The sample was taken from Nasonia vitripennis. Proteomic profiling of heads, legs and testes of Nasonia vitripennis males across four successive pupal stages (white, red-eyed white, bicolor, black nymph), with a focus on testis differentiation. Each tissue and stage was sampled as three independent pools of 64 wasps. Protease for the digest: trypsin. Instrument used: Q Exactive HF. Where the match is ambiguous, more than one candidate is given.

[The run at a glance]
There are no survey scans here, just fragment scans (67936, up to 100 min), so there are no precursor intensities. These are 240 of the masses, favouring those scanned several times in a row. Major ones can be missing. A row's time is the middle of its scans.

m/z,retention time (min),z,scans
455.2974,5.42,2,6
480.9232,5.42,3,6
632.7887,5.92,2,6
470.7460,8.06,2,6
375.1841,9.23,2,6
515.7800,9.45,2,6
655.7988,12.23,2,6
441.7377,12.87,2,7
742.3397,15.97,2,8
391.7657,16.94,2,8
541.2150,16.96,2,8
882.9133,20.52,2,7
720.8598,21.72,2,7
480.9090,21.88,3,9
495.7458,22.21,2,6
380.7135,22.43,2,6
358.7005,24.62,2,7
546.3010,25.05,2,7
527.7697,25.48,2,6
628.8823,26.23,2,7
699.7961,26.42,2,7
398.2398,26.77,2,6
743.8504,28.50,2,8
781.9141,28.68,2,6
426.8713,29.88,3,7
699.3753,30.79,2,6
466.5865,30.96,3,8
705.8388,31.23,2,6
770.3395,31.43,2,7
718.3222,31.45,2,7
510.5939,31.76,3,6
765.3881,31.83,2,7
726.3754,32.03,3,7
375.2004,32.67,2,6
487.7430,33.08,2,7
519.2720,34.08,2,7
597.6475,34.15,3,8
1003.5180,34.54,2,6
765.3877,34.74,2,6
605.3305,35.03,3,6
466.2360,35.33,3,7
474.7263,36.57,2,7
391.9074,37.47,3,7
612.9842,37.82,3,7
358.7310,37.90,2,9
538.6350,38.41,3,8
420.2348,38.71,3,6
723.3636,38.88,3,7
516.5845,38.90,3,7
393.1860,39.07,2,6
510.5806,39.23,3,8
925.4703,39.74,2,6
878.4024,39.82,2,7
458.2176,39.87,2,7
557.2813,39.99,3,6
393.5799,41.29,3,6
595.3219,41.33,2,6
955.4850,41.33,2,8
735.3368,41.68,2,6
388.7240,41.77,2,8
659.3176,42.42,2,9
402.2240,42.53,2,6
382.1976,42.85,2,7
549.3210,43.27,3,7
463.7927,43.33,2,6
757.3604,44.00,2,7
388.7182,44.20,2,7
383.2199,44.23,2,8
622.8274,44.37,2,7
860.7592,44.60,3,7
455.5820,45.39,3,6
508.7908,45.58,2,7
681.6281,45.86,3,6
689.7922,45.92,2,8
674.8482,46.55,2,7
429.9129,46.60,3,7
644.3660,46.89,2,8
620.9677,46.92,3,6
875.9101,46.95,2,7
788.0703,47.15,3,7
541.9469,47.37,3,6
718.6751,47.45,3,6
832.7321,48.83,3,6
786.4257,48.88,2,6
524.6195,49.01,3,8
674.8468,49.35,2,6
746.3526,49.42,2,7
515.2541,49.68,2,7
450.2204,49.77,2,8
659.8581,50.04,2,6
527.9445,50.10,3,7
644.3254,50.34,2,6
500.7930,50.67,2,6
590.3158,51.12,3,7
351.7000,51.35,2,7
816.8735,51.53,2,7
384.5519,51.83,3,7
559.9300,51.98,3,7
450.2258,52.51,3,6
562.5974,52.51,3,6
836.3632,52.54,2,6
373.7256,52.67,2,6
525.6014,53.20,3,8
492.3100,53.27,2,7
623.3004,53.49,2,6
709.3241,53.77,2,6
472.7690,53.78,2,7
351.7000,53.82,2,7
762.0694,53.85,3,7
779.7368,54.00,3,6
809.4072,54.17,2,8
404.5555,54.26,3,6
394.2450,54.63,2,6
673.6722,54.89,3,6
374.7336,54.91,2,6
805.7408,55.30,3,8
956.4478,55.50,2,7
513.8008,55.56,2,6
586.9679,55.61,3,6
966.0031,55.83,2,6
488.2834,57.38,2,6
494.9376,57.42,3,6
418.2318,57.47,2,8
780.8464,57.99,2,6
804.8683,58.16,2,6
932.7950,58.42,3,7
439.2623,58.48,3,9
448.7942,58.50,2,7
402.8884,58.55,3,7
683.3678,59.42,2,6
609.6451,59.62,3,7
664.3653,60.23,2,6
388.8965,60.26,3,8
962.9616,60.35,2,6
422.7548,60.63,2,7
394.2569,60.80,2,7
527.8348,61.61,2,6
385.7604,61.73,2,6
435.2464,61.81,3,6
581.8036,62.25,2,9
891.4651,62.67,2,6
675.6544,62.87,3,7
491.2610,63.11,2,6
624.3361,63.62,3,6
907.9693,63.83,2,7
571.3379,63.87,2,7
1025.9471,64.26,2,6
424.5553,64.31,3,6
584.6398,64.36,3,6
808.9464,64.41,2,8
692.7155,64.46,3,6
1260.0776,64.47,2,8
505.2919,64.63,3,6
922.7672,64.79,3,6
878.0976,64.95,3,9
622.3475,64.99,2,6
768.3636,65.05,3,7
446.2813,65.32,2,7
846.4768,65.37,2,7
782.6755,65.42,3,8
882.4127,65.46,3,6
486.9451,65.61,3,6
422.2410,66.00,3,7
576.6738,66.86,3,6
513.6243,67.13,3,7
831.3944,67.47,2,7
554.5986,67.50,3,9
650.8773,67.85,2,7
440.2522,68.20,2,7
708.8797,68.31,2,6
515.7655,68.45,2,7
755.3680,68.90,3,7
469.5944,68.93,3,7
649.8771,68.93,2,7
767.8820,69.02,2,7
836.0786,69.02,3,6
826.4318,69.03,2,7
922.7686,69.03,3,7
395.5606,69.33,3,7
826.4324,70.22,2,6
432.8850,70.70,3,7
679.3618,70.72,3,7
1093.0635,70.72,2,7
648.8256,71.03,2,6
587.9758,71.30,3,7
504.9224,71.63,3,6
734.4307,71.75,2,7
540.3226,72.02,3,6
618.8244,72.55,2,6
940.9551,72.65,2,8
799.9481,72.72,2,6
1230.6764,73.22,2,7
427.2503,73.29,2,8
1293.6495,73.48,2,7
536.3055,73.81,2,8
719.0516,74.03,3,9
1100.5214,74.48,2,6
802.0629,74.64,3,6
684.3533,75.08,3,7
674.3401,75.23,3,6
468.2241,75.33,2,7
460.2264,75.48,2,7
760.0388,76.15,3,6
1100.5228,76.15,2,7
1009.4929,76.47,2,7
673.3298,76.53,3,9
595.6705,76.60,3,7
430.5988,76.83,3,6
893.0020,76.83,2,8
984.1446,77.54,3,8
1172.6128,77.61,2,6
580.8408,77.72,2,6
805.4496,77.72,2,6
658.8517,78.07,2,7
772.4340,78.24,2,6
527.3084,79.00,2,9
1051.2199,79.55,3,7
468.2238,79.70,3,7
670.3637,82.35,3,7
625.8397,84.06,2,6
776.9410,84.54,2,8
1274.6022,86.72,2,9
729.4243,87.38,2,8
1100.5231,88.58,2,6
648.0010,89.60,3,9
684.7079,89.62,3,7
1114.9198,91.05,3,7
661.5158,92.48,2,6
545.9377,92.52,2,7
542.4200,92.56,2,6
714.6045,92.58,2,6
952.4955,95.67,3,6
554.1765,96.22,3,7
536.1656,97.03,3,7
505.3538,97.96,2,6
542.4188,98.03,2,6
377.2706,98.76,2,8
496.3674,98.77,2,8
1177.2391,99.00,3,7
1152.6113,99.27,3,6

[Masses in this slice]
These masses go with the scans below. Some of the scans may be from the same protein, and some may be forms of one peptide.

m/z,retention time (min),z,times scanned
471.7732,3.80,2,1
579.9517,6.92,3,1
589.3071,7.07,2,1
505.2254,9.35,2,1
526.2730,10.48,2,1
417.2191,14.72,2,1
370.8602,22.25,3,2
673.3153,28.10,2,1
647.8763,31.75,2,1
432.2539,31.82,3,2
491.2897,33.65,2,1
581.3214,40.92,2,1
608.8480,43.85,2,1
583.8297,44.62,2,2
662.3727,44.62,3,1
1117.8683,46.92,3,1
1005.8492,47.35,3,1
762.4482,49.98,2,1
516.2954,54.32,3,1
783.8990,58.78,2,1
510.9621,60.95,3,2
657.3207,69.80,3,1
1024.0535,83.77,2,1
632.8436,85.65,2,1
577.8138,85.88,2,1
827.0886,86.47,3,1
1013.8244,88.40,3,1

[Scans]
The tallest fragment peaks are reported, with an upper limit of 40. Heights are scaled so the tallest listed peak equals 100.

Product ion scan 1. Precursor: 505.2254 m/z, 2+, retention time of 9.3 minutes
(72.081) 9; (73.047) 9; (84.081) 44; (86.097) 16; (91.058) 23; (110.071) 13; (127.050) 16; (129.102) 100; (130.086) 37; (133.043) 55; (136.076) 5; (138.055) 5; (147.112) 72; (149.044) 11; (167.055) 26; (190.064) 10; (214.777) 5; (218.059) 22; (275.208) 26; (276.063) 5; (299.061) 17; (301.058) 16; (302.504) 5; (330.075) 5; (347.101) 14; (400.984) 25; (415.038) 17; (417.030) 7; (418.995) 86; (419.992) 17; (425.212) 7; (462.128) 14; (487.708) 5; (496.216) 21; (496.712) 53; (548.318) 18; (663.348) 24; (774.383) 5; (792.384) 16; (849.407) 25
Ions assigned:
y1 147.112
y2 275.208
y4 548.318
y5 663.348
y6 792.384
y7 849.407
y7^2+ 425.212
b2 218.059
b3 347.101
b4 462.128
y1-H2O 129.102
y1-NH3 130.086
y6-H2O 774.383
a1 133.043
a2 190.064
prec-H2O^2+ 496.216
prec-NH3^2+ 496.712
int DC(cam) 276.063
imm(K-NH3) 84.081
imm(L/I) 86.097
Candidates, best first:
- C(cam)GEDC(cam)LKK | 0.99

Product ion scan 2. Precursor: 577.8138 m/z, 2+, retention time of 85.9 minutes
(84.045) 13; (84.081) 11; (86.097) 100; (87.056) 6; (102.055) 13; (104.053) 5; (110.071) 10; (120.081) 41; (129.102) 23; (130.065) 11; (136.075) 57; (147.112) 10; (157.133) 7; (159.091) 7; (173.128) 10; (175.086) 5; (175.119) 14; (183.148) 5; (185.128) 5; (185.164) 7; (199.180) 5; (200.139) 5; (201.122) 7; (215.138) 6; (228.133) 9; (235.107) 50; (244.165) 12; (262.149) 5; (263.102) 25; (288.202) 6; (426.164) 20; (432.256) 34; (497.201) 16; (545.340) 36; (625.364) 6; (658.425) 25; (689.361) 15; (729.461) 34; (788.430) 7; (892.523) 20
Ions assigned:
y1 175.119
y2 262.149
y4 432.256
y5 545.340
y6 658.425
y7 729.461
y8 892.523
b2 263.102
b3 426.164
b4 497.201
a2 235.107
int AI-CO 157.133
int LS-CO 173.128
int AI 185.128
int LS 201.122
imm(L/I) 86.097
imm(F) 120.081
imm(Y) 136.075
Candidates, best first:
- DFYAILGLSR | 0.99

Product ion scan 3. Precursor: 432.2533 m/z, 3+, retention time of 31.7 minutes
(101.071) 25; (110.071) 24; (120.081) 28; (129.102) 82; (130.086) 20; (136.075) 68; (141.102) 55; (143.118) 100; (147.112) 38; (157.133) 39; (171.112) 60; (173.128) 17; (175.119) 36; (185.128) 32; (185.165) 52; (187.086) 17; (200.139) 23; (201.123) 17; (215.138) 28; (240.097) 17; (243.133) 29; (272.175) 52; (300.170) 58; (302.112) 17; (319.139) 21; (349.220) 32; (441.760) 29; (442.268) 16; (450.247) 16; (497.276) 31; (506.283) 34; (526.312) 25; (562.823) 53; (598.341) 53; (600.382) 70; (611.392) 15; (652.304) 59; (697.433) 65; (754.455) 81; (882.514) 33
Ions assigned:
y1 147.112
y5 600.382
y6 697.433
y6^2+ 349.220
y7 754.455
y8 882.514
y8^2+ 441.760
y9^2+ 506.283
y10^2+ 562.823
y11^2+ 598.341
b2 171.112
y1-H2O 129.102
y1-NH3 130.086
y3-NH3^2+ 200.139
y9-H2O^2+ 497.276
a2 143.118
int AL-CO 157.133
int SL-CO 173.128
int AL 185.128
int SL 201.123
int LE-CO 215.138
int LE 243.133
imm(Q) 101.071
Candidates, best first:
- VALEQGPPSLRK | 0.99

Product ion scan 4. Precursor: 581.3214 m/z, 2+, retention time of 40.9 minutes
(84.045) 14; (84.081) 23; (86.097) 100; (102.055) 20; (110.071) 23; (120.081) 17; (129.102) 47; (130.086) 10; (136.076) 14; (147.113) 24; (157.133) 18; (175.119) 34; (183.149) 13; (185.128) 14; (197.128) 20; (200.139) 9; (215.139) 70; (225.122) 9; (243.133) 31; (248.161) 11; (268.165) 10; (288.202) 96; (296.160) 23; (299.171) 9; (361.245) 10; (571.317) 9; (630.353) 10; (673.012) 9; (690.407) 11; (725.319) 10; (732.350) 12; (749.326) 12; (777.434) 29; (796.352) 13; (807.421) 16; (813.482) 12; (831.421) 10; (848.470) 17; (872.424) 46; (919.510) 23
Ions assigned:
y1 147.113
y2 248.161
y3 361.245
y6 690.407
y7 777.434
y8 848.470
y9 919.510
b2 243.133
y1-H2O 129.102
y1-NH3 130.086
b2-H2O 225.122
b3-H2O 296.160
a1 102.055
a2 215.139
int LA-CO 157.133
int LA 185.128
imm(E-H2O) 84.045
imm(K-NH3) 84.081
imm(L/I) 86.097
Candidates, best first:
- ELAASSEIITK | 0.99

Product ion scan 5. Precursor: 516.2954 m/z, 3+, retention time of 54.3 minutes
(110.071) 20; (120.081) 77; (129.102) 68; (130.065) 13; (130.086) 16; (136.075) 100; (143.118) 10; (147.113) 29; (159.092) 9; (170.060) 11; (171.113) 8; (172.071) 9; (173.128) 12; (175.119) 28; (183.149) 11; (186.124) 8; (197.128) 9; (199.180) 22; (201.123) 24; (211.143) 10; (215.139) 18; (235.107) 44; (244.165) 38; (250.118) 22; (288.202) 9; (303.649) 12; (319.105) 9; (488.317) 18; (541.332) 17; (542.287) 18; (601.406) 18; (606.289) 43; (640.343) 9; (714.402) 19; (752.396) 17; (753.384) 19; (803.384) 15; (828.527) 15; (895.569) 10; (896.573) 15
Ions assigned:
y1 147.113
y5 606.289
y5^2+ 303.649
y1-H2O 129.102
y1-NH3 130.086
b4-NH3^2+ 211.143
imm(Y) 136.075
Candidates, best first:
- LKVPILNYPQSM(ox)K | 0.60

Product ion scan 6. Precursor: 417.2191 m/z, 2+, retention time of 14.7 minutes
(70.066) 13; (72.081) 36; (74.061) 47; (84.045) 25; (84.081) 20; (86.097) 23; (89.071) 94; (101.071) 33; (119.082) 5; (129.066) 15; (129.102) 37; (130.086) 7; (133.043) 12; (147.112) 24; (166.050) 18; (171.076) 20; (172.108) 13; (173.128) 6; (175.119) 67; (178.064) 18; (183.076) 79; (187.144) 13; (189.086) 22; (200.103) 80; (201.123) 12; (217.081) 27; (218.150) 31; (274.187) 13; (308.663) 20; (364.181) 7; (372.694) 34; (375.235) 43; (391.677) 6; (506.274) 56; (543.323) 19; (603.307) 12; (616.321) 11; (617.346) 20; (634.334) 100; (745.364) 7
Ions assigned: none made
Candidates, best first: no peptide assigned

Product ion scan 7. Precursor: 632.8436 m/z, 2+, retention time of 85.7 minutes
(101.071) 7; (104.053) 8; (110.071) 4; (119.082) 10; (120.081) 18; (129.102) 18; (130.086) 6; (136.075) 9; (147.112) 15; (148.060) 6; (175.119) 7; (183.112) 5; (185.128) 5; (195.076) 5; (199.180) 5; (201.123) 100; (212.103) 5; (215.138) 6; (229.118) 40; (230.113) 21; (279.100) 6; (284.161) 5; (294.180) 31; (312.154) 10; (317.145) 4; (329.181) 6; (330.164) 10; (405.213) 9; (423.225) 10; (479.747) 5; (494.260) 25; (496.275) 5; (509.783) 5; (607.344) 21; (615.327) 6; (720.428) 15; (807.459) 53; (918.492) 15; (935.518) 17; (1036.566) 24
Ions assigned:
y1 147.112
y2 294.180
y3 423.225
y4 494.260
y5 607.344
y6 720.428
y7 807.459
y8 935.518
y9 1036.566
b2 229.118
b3 330.164
y1-H2O 129.102
y1-NH3 130.086
y3-H2O 405.213
y8-NH3 918.492
y9-H2O^2+ 509.783
b3-H2O 312.154
a2 201.123
int LA 185.128
int TQ-H2O 212.103
int LT 215.138
int TQ 230.113
int TQS 317.145
int QSL 329.181
imm(Q) 101.071
imm(F) 120.081
Candidates, best first:
- DLTQSLLAEFK | 0.99

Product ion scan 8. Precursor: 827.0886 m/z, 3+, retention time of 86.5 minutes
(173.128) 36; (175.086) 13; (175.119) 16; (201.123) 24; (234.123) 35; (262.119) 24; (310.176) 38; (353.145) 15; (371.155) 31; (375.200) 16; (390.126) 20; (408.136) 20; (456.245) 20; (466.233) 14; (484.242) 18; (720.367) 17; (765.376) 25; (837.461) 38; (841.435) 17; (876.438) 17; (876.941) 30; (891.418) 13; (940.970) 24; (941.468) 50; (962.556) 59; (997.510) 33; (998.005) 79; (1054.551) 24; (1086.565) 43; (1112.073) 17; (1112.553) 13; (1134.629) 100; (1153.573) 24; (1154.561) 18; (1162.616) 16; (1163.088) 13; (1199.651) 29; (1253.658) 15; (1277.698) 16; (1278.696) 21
Ions assigned:
y2 310.176
y7 765.376
y16^2+ 876.438
y17^2+ 940.970
y18^2+ 997.510
b4 371.155
b5 484.242
y21-NH3^2+ 1153.573
b4-H2O 353.145
b5-H2O 466.233
a5 456.245
y16^2+ iso1 876.941
y17^2+ iso1 941.468
y18^2+ iso1 998.005
Candidates, best first:
- GPTDILEALETTISRDPTAADYK via the M+2 peak | 0.90

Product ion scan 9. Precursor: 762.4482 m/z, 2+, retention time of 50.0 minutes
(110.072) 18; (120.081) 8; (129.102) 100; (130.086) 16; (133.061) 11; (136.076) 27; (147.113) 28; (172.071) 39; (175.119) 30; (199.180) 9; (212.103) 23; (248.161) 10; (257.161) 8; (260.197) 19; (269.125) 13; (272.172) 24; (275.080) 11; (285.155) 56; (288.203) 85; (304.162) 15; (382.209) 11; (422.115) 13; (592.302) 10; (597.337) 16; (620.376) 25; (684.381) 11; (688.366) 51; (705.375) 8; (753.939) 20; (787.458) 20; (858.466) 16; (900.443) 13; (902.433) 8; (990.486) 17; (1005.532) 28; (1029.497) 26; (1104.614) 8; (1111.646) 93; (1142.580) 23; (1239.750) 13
Ions assigned:
y1 147.113
y2 260.197
y11 1111.646
y12 1239.750
y12^2+ 620.376
b2 172.071
b3 285.155
b12^2+ 597.337
y1-H2O 129.102
y1-NH3 130.086
b11-H2O 1104.614
a3 257.161
prec-NH3^2+ 753.939
int PNIG 382.209
Candidates, best first:
- NGIKPNIGTLNAALK | 0.99
Likely interfering peptide: C(cam)GGM(ox)VFAAEQQLAK (2+, m/z 763.36): b3 275.080, b4 422.115, y8 858.466, y9 1005.532

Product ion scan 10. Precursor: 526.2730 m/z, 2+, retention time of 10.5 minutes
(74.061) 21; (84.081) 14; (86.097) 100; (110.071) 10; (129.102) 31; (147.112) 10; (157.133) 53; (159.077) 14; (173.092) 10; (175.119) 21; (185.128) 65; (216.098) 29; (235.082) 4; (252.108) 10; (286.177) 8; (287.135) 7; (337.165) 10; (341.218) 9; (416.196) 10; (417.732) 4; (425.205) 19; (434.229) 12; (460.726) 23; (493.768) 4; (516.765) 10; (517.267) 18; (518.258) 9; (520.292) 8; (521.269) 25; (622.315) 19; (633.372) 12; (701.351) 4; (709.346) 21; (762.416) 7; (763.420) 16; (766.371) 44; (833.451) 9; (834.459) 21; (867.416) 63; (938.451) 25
Ions assigned:
y1 175.119
y5 521.269
y6 622.315
y7 709.346
y8 766.371
y9 867.416
y10 938.451
b2 185.128
b3 286.177
y9-H2O^2+ 425.205
y10-H2O^2+ 460.726
a2 157.133
prec-H2O^2+ 517.267
int TG 159.077
int AT 173.092
imm(T) 74.061
imm(L/I) 86.097
Candidates, best first:
- IATGSTSSTAR | 0.99

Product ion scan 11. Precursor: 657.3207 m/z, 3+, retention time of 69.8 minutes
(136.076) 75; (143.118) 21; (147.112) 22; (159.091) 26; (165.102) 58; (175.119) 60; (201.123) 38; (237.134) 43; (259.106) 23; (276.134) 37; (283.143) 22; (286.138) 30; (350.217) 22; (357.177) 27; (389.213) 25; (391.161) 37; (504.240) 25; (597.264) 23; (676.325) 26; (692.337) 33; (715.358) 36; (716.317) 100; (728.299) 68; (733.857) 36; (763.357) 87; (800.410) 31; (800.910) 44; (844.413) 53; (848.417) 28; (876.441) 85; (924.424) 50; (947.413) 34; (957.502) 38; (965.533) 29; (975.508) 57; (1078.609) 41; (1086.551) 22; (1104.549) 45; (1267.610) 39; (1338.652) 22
Ions assigned:
y1 175.119
y5 676.325
y6 763.357
y7 876.441
y8 975.508
y9 1104.549
y10 1267.610
y11 1338.652
y13^2+ 733.857
b2 276.134
b3 391.161
b4 504.240
y8-H2O 957.502
b2-NH3 259.106
int LS 201.123
int DLG 286.138
int QDL 357.177
imm(Y) 136.076
Candidates, best first:
- FQDLGAAYEVLSDEEKR | 0.99

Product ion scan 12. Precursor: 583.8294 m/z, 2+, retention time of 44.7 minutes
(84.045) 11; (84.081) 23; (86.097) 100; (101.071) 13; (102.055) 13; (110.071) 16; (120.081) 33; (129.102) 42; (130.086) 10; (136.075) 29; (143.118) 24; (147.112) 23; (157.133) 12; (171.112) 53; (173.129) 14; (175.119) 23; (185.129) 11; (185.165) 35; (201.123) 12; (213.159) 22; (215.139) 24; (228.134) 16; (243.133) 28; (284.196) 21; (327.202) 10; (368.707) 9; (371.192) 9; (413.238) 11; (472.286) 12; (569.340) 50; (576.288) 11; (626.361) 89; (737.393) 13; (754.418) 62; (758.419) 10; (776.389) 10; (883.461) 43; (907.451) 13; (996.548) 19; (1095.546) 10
Against scan 3, the neutral mass is about 128.09 Da lighter. Shared peaks include scan 3's b2. Shifted by that mass: scan 3's y5 to 472.286 (y4 here), y6 to 569.340 (y5 here), y7 to 626.361 (y6 here), y8 to 754.418 (y7 here).
Ions assigned:
y1 175.119
y4 472.286
y5 569.340
y6 626.361
y7 754.418
y8 883.461
y9 996.548
b2 171.112
b3 284.196
b4 413.238
y7-NH3 737.393
y7-H2O^2+ 368.707
a2 143.118
int AL-CO 157.133
int SL-CO 173.129
int AL 185.129
int SL 201.123
int LE-CO 215.139
int LE 243.133
int LEQ 371.192
imm(E-H2O) 84.045
imm(L/I) 86.097
imm(Q) 101.071
imm(E) 102.055
Candidates, best first:
- VALEQGPPSLR | 0.99

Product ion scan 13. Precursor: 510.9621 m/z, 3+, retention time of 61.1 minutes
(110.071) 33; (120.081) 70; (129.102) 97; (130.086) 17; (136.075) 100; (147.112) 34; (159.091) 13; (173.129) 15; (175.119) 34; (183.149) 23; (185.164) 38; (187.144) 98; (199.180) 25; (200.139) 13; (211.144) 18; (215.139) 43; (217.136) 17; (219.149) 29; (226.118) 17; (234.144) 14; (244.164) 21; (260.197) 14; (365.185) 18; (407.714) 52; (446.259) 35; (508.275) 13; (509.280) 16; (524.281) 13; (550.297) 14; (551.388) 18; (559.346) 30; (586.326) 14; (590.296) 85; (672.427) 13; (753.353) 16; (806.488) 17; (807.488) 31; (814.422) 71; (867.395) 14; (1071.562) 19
Ions assigned:
y1 147.112
y3 365.185
y5 590.296
y6 753.353
y7 867.395
b5 551.388
y1-H2O 129.102
y1-NH3 130.086
b4-NH3^2+ 211.144
imm(Y) 136.075
Candidates, best first:
- LKVPILNYPQSMK | 0.99

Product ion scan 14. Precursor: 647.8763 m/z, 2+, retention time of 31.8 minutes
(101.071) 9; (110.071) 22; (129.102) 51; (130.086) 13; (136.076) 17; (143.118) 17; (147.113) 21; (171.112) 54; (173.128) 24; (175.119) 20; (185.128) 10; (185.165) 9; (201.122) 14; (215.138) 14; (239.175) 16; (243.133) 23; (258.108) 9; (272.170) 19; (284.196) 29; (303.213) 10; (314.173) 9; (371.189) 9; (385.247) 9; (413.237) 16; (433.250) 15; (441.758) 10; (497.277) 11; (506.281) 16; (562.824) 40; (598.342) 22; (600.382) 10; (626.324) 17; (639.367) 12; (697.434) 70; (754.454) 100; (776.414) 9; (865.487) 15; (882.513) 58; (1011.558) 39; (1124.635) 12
Same neutral mass as scan 3, at another charge and at about the same time. Shared peaks include scan 3's y5, y6, y7, y8, y8^2+, y9^2+, y10^2+ and y11^2+.
Ions assigned:
y1 147.113
y2 303.213
y5 600.382
y6 697.434
y7 754.454
y8 882.513
y8^2+ 441.758
y9 1011.558
y9^2+ 506.281
y10 1124.635
y10^2+ 562.824
y11^2+ 598.342
b2 171.112
b3 284.196
b4 413.237
y1-H2O 129.102
y1-NH3 130.086
y8-NH3 865.487
y8-NH3^2+ 433.250
y9-H2O^2+ 497.277
a2 143.118
prec-NH3^2+ 639.367
int SL-CO 173.128
int AL 185.128
int SL 201.122
int LE-CO 215.138
int LE 243.133
int EQ 258.108
int ALE 314.173
int LEQ 371.189
imm(Q) 101.071
Candidates, best first:
- VALEQGPPSLRK | 0.99

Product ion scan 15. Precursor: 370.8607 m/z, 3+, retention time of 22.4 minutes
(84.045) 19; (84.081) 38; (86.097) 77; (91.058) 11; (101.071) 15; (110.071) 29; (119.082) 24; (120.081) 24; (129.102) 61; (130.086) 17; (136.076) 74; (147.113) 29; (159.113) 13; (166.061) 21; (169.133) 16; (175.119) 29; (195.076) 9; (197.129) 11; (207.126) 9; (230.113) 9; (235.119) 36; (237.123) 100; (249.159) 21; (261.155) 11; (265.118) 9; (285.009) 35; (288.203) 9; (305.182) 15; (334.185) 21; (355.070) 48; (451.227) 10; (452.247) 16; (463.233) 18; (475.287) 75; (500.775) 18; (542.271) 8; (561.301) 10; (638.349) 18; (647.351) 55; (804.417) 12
Ions assigned:
y1 175.119
y3 451.227
y5 647.351
b2 230.113
imm(E-H2O) 84.045
imm(Q) 101.071
imm(H) 110.071
imm(F) 120.081
Candidates, best first:
- TQPHPVFER | 0.90

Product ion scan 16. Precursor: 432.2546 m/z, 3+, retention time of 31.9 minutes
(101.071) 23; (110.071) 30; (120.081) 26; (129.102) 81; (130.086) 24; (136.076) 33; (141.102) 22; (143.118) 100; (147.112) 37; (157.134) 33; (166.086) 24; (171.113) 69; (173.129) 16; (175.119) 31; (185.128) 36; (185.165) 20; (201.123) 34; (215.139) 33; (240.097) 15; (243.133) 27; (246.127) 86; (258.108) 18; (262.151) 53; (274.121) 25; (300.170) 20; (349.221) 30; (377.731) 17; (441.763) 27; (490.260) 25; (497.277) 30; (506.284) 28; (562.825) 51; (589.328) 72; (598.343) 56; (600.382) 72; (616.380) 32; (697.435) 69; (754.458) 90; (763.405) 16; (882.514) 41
Same precursor as scan 3 and at about the same time. The peaks in common include scan 3's y6, y6^2+, y7, y8, y8^2+, y9^2+, y10^2+ and y11^2+.
Ions assigned:
y1 147.112
y5 600.382
y6 697.435
y6^2+ 349.221
y7 754.458
y7^2+ 377.731
y8 882.514
y8^2+ 441.763
y9^2+ 506.284
y10^2+ 562.825
y11^2+ 598.343
b2 171.113
y1-H2O 129.102
y1-NH3 130.086
y9-H2O^2+ 497.277
a2 143.118
int AL-CO 157.134
int SL-CO 173.129
int AL 185.128
int SL 201.123
int LE-CO 215.139
int EQ-H2O 240.097
int LE 243.133
int EQ 258.108
imm(Q) 101.071
Candidates, best first:
- VALEQGPPSLRK | 0.99

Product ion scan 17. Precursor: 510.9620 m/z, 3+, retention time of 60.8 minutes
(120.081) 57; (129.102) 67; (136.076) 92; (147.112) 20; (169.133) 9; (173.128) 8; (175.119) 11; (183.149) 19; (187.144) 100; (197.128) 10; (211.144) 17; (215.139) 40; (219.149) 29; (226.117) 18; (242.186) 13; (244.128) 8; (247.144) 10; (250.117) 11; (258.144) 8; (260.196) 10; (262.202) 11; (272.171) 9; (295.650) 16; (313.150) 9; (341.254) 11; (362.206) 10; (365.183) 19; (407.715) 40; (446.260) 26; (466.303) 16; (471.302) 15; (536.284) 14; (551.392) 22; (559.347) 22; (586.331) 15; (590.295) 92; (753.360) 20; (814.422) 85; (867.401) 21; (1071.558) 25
The same precursor as scan 13 and at about the same time. Recurring here: that scan's b5, y1, y3, y5, y6 and y7.
Ions assigned:
y1 147.112
y3 365.183
y5 590.295
y5^2+ 295.650
y6 753.360
y7 867.401
b2 242.186
b3 341.254
b5 551.392
y1-H2O 129.102
b4-NH3^2+ 211.144
int PQS 313.150
imm(Y) 136.076
Candidates, best first:
- LKVPILNYPQSMK | 0.99
Likely interfering peptide: TLFVSGLPMDAKPR (3+, m/z 511.28): y1 175.119, b2 215.139, y2 272.171, b3 362.206, y4 471.302, y5 586.331, y7 814.422, y10 1071.558

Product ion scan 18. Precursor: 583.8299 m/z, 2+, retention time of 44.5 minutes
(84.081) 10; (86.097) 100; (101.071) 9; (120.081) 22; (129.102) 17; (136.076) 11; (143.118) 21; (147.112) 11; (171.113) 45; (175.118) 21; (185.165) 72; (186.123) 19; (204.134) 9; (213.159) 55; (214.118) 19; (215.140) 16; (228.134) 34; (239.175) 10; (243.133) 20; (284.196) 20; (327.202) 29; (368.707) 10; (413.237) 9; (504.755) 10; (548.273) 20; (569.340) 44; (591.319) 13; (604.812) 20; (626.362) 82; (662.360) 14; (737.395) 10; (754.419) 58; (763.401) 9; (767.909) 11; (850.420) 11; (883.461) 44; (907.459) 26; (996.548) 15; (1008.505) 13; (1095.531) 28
The same precursor as scan 12 and at about the same time. Shared peaks include scan 12's b3, b4, y1, y5, y6, y7, y8 and y9.
Ions assigned:
y1 175.118
y5 569.340
y6 626.362
y7 754.419
y8 883.461
y9 996.548
b2 171.113
b3 284.196
b4 413.237
y7-NH3 737.395
y7-H2O^2+ 368.707
a2 143.118
int LE-CO 215.140
int LE 243.133
imm(L/I) 86.097
imm(Q) 101.071
Candidates, best first:
- VALEQGPPSLR | 0.99
Likely interfering peptide: VLLNVISTGSTASSNKR (3+, m/z 583.00): b2 213.159, y5 591.319, y6 662.360, y7 763.401, y9 907.459, y10 1008.505, y11 1095.531

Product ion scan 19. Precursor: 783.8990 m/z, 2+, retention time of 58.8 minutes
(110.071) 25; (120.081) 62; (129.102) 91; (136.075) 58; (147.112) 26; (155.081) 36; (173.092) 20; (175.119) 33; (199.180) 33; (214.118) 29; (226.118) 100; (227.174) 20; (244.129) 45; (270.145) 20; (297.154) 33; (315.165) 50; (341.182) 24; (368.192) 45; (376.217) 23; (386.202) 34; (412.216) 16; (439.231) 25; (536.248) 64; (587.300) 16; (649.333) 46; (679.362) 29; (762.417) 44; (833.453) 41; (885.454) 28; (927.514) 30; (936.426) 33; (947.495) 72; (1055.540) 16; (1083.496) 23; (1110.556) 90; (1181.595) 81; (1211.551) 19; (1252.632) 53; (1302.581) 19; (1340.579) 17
Ions assigned:
y1 147.112
y4 376.217
y5 536.248
y6 649.333
y7 762.417
y8 833.453
y9 947.495
y10 1110.556
y11 1181.595
y12 1252.632
b2 173.092
b3 244.129
b4 315.165
b5 386.202
y1-H2O 129.102
b2-H2O 155.081
b3-H2O 226.118
b4-H2O 297.154
b5-H2O 368.192
b6-H2O 439.231
int AAA 214.118
imm(Y) 136.075
Candidates, best first:
- ATAAAAYNALIC(cam)GTAK | 0.99
Likely interfering peptide: LLEGAFYADQHFR (2+, m/z 783.89): y1 175.119, b2 227.174, y4 587.300, y7 936.426, y8 1083.496, y10 1211.551

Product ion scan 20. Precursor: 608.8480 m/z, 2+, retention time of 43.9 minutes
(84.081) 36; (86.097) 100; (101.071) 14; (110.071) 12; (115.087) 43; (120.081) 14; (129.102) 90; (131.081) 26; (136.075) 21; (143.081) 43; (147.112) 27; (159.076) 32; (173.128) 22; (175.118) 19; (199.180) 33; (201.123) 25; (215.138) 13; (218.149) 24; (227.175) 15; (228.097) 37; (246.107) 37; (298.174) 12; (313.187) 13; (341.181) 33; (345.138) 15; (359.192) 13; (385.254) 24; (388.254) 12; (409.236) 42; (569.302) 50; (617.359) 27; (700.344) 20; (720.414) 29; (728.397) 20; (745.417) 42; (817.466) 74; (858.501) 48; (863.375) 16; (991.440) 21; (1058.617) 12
Ions assigned:
y1 147.112
y2 218.149
y4 388.254
y6 617.359
y7 745.417
y8 858.501
y10 1058.617
b2 159.076
b3 246.107
b4 359.192
y1-H2O 129.102
y2-NH3 201.123
y7-NH3 728.397
b3-H2O 228.097
b4-H2O 341.181
a2 131.081
int LL-CO 199.180
int LL 227.175
imm(K-NH3) 84.081
imm(L/I) 86.097
imm(Q) 101.071
Candidates, best first:
- SASLLQTQGIAK | 0.99
Likely interfering peptide: AASDIAM(ox)TDLPPTHPIR (3+, m/z 607.98): b2 143.081, y1 175.118, b4 345.138, y3 385.254, y6 720.414, y7 817.466

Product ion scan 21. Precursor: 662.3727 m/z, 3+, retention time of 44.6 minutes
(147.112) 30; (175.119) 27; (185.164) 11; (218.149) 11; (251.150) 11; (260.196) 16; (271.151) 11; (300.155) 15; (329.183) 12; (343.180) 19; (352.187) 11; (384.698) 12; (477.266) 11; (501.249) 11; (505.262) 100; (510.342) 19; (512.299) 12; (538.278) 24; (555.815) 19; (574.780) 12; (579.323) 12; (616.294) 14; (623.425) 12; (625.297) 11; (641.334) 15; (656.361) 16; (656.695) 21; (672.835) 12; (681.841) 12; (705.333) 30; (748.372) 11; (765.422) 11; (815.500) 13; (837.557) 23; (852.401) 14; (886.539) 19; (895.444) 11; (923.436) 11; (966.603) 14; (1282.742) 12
Ions assigned:
y1 147.112
y2 260.196
y4 510.342
y5 623.425
y7 837.557
y8 966.603
y11 1282.742
b2 271.151
b4 505.262
b6^2+ 352.187
b10^2+ 574.780
b11^2+ 625.297
b12^2+ 681.841
b6-H2O^2+ 343.180
b9-H2O^2+ 501.249
b11-H2O^2+ 616.294
b12-H2O^2+ 672.835
a4 477.266
prec-H2O^3+ 656.361
prec-NH3^3+ 656.695
int IH 251.150
int PTT 300.155
Candidates, best first:
- NRPHPTTNTETLIHLLK | 0.90

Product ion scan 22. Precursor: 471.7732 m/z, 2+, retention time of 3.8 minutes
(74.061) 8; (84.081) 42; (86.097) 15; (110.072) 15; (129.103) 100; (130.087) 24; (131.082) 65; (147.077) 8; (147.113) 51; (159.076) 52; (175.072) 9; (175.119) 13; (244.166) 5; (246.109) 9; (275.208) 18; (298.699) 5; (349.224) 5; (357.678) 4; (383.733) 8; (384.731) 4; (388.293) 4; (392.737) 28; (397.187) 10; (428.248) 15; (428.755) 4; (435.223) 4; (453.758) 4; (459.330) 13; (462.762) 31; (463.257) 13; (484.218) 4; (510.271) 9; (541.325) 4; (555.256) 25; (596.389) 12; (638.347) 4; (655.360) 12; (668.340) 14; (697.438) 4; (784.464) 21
Ions assigned:
y1 147.113
y2 275.208
y3 388.293
y4 459.330
y5 596.389
y5^2+ 298.699
y6 697.438
y6^2+ 349.224
y7 784.464
y7^2+ 392.737
b2 159.076
b3 246.109
b5 484.218
b6 555.256
b7 668.340
y1-H2O 129.103
y1-NH3 130.087
y7-H2O^2+ 383.733
a2 131.082
prec-H2O^2+ 462.762
prec-NH3^2+ 463.257
int ASTH 397.187
imm(T) 74.061
imm(K-NH3) 84.081
imm(L/I) 86.097
imm(H) 110.072
Candidates, best first:
- SASTHAIKK | 0.99

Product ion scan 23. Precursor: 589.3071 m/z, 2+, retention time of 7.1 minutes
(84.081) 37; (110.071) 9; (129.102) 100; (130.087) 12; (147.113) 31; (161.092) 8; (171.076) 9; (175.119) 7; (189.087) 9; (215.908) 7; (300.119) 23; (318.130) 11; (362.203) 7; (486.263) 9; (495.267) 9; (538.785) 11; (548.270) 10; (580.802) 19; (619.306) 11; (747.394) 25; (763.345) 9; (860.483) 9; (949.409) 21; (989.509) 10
Ions assigned:
y1 147.113
y3 362.203
y5 619.306
y6 747.394
y7 860.483
y8^2+ 495.267
y9^2+ 538.785
b2 189.087
b3 318.130
y1-H2O 129.102
y1-NH3 130.087
y8-H2O^2+ 486.263
b2-H2O 171.076
b3-H2O 300.119
a2 161.092
imm(K-NH3) 84.081
Candidates, best first:
- TSELKQESQK | 0.99

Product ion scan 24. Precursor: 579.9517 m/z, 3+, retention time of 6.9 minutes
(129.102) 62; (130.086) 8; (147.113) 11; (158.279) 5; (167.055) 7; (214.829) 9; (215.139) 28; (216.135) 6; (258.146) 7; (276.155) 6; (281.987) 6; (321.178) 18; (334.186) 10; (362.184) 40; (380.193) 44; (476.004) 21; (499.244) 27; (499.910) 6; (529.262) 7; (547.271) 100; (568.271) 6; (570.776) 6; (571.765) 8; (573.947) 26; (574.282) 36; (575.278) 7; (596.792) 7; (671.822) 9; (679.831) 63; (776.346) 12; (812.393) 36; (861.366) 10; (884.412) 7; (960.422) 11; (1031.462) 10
Ions assigned:
y1 147.113
y3 321.178
y5 547.271
y7 776.346
y12^2+ 679.831
y13^3+ 499.244
b3 380.193
y1-H2O 129.102
y1-NH3 130.086
y2-H2O 216.135
y5-H2O 529.262
b3-H2O 362.184
a2 215.139
prec-H2O^3+ 573.947
prec-NH3^3+ 574.282
Candidates, best first:
- ELHPDKNKNDPESSK | 0.90

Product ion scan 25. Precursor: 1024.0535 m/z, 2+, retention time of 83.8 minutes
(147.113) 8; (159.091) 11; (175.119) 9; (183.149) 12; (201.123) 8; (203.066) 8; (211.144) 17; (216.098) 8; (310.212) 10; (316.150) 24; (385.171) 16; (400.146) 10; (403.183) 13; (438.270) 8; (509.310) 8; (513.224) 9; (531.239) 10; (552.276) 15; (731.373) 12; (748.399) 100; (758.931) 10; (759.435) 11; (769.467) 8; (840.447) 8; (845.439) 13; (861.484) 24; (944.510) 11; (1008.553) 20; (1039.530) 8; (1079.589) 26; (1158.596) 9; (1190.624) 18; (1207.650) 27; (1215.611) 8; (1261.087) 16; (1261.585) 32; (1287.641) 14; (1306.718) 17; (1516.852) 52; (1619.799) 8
Ions assigned:
y1 147.113
y4 552.276
y6 748.399
y7 861.484
y8 1008.553
y9 1079.589
y10 1207.650
y11 1306.718
y13 1516.852
y13^2+ 758.931
b2 203.066
b3 316.150
b4 403.183
b5 531.239
b8 840.447
y6-NH3 731.373
y10-NH3 1190.624
b4-H2O 385.171
int PL-CO 183.149
int LS 201.123
int PL 211.144
int SQ 216.098
int PLV 310.212
int QPLV 438.270
int PLVQA 509.310
y13^2+ iso1 759.435
Candidates, best first:
- SDLSQPLVQAFLPVNQYK | 0.90

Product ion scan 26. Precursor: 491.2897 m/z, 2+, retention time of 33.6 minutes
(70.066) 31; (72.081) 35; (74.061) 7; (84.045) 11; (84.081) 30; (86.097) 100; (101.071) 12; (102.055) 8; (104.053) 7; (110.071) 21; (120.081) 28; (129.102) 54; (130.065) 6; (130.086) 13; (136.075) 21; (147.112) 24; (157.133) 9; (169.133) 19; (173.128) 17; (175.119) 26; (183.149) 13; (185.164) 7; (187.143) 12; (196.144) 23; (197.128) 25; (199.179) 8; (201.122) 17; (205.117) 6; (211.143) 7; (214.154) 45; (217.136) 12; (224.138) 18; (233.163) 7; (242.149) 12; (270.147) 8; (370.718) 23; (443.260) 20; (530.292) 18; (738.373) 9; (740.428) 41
Ions assigned:
y1 147.112
y4 443.260
y5 530.292
y7 740.428
y7^2+ 370.718
b2 242.149
y1-H2O 129.102
y1-NH3 130.086
b2-H2O 224.138
a1 101.071
a2 214.154
int LS-CO 173.128
int LP-CO 183.149
int LS 201.122
int LP 211.143
imm(P) 70.066
imm(Q-NH3) 84.045
imm(K-NH3) 84.081
imm(L/I) 86.097
Candidates, best first:
- QLPLSPAQK | 0.99

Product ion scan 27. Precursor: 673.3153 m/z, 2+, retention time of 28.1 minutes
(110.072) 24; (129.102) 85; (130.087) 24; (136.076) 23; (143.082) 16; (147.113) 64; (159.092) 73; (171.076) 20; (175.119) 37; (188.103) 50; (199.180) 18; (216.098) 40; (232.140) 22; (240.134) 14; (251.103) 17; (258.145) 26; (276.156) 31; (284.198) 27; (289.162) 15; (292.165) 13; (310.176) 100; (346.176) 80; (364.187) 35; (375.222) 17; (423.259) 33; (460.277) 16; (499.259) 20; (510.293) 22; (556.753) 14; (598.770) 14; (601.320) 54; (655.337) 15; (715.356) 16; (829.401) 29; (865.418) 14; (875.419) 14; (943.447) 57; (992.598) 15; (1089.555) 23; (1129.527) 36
Ions assigned:
y1 147.113
y2 276.156
y3 375.222
y5 601.320
y6 715.356
y7 829.401
y8 943.447
y9 1129.527
b2 216.098
y1-H2O 129.102
y1-NH3 130.087
y2-H2O 258.145
y9-NH3^2+ 556.753
a2 188.103
imm(W) 159.092
Candidates, best first:
- NTWNNNPEVEK via the M+1 peak | 0.99

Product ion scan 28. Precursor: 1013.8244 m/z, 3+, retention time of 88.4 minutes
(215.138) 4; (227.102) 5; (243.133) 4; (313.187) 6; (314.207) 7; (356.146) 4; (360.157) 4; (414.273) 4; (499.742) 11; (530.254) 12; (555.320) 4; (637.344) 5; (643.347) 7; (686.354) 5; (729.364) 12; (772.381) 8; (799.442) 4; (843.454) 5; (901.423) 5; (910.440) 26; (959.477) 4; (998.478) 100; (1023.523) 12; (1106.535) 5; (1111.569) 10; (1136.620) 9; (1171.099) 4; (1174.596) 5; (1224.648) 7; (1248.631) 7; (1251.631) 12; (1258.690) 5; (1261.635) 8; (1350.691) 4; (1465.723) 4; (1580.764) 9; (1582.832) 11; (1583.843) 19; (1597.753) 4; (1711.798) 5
Ions assigned:
y4 530.254
y5 643.347
y6 772.381
y7 901.423
y8 998.478
y8^2+ 499.742
y9 1111.569
y10 1224.648
b3 313.187
b5 555.320
b6 686.354
b7 799.442
b8 959.477
b9 1106.535
int LE-CO 215.138
int PE 227.102
int LE 243.133
int PEE 356.146
Candidates, best first:
- QAILEMLC(cam)FYNSNTELIPEELPEER via the M+1 peak | 0.90

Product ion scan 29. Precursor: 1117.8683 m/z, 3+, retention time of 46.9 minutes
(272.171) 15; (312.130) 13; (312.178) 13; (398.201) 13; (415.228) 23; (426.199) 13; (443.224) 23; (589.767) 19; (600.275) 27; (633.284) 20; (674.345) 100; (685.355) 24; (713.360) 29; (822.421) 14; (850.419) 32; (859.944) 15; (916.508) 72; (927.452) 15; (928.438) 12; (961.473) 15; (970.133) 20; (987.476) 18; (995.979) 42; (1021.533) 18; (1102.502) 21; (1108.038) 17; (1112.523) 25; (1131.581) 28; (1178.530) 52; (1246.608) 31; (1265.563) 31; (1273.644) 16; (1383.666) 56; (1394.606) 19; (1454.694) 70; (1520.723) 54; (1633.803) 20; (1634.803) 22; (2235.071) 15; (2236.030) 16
Ions assigned:
y2 312.178
y5 674.345
y9 1178.530
y9^2+ 589.767
y10 1265.563
y10^2+ 633.284
y11 1394.606
y20^2+ 1112.523
y27^2+ 1454.694
b5 443.224
b4-H2O 312.130
b5-NH3 426.199
a5 415.228
Candidates, best first:
- ANSGLPDSGSLKPTAVSSSSLESPEYDPHQHR via the M+1 peak | 0.60

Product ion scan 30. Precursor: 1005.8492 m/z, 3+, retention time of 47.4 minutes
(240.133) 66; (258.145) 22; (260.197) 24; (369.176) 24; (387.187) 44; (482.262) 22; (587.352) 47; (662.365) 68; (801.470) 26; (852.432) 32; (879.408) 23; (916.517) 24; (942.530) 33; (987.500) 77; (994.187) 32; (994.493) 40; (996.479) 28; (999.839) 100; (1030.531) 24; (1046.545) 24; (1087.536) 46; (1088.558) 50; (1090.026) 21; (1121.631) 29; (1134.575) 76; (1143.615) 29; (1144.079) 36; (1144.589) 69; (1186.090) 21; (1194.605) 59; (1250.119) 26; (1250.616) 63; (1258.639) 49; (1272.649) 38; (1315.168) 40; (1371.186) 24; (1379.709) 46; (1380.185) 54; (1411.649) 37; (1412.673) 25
Ions assigned:
y2 260.197
y5 587.352
y10 1143.615
y11 1272.649
y15^2+ 852.432
y18^2+ 1030.531
y19^2+ 1087.536
y20^2+ 1144.079
y21^2+ 1194.605
y22^2+ 1258.639
y23^2+ 1315.168
y24^2+ 1379.709
b2 258.145
b3 387.187
b22^2+ 1250.616
y21-NH3^2+ 1186.090
y22-NH3^2+ 1250.119
y24-NH3^2+ 1371.186
b2-H2O 240.133
b3-H2O 369.176
b4-H2O 482.262
prec-H2O^3+ 999.839
y20^2+ iso1 1144.589
Candidates, best first:
- EKELQTLNENLSSEKENNNTIAQQIK | 0.99

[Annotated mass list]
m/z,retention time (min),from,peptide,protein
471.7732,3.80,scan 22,SASTHAIKK,J domain-containing protein (A0A7M7IMV5)
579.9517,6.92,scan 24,ELHPDKNKNDPESSK,J domain-containing protein (A0A7M7IMV5)
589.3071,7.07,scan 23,TSELKQESQK,CAP-Gly domain-containing protein (A0A7M7HCA7)
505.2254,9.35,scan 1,C(cam)GEDC(cam)LKK,J domain-containing protein (A0A7M7IMV5)
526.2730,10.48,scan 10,IATGSTSSTAR,CAP-Gly domain-containing protein (A0A7M7HCA7)
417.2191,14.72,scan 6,unknown,-
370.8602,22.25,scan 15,TQPHPVFER,J domain-containing protein (A0A7M7IMV5)
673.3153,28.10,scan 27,NTWNNNPEVEK via the M+1 peak,Small ribosomal subunit protein mS39 (A0A7M7LMC5)
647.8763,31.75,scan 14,VALEQGPPSLRK,Amino acid transporter transmembrane domain-containing protein (A0A7M7M239)
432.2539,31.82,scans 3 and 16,VALEQGPPSLRK,Amino acid transporter transmembrane domain-containing protein (A0A7M7M239)
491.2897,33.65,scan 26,QLPLSPAQK,Small ribosomal subunit protein mS39 (A0A7M7LMC5)
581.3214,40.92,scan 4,ELAASSEIITK,CAP-Gly domain-containing protein (A0A7M7HCA7)
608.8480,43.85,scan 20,SASLLQTQGIAK,Small ribosomal subunit protein mS39 (A0A7M7LMC5)
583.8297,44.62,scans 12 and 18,VALEQGPPSLR,Amino acid transporter transmembrane domain-containing protein (A0A7M7M239)
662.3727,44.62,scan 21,NRPHPTTNTETLIHLLK,Amino acid transporter transmembrane domain-containing protein (A0A7M7M239)
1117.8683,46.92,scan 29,ANSGLPDSGSLKPTAVSSSSLESPEYDPHQHR via the M+1 peak (uncertain),"Amino acid transporter transmembrane domain-containing protein (A0A7M7M239), if the peptide is right"
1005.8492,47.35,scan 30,EKELQTLNENLSSEKENNNTIAQQIK,CAP-Gly domain-containing protein (A0A7M7HCA7)
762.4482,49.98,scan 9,NGIKPNIGTLNAALK,Small ribosomal subunit protein mS39 (A0A7M7LMC5)
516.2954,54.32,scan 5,LKVPILNYPQSM(ox)K (uncertain),"Amino acid transporter transmembrane domain-containing protein (A0A7M7M239), if the peptide is right"
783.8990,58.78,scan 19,ATAAAAYNALIC(cam)GTAK,Small ribosomal subunit protein mS39 (A0A7M7LMC5)
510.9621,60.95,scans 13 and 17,LKVPILNYPQSMK,Amino acid transporter transmembrane domain-containing protein (A0A7M7M239)
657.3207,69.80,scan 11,FQDLGAAYEVLSDEEKR,J domain-containing protein (A0A7M7IMV5)
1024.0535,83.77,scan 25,SDLSQPLVQAFLPVNQYK,Small ribosomal subunit protein mS39 (A0A7M7LMC5)
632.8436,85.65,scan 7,DLTQSLLAEFK,Small ribosomal subunit protein mS39 (A0A7M7LMC5)
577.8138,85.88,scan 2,DFYAILGLSR,J domain-containing protein (A0A7M7IMV5)
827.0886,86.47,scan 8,GPTDILEALETTISRDPTAADYK via the M+2 peak,Small ribosomal subunit protein mS39 (A0A7M7LMC5)
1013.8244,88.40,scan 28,QAILEMLC(cam)FYNSNTELIPEELPEER via the M+1 peak,Small ribosomal subunit protein mS39 (A0A7M7LMC5)

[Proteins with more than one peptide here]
- Scans 1, 2, 11, 15, 22 and 24: 6 peptides of J domain-containing protein (A0A7M7IMV5). These scans cover residues 26-44, 52-66, 68-84, 90-97 and 245-253 of its 358 residues.
- Scans 3, 12, 13, 14, 16, 17, 18 and 21: 4 peptides of Amino acid transporter transmembrane domain-containing protein (A0A7M7M239). These scans cover residues 52-68 and 119-143 of its 471 residues. Scans 5 and 29 may belong here too.
- Scans 4, 10, 23 and 30: 4 peptides of CAP-Gly domain-containing protein (A0A7M7HCA7). These scans cover residues 301-311, 632-641, 1227-1237 and 1253-1278 of its 1677 residues.
- Scans 7, 8, 9, 19, 20, 25, 26, 27 and 28: 9 peptides of Small ribosomal subunit protein mS39 (100121935, A0A7M7LMC5). These scans cover residues 45-67, 109-126, 165-189, 200-210, 220-235, 292-329 and 630-638 of its 658 residues.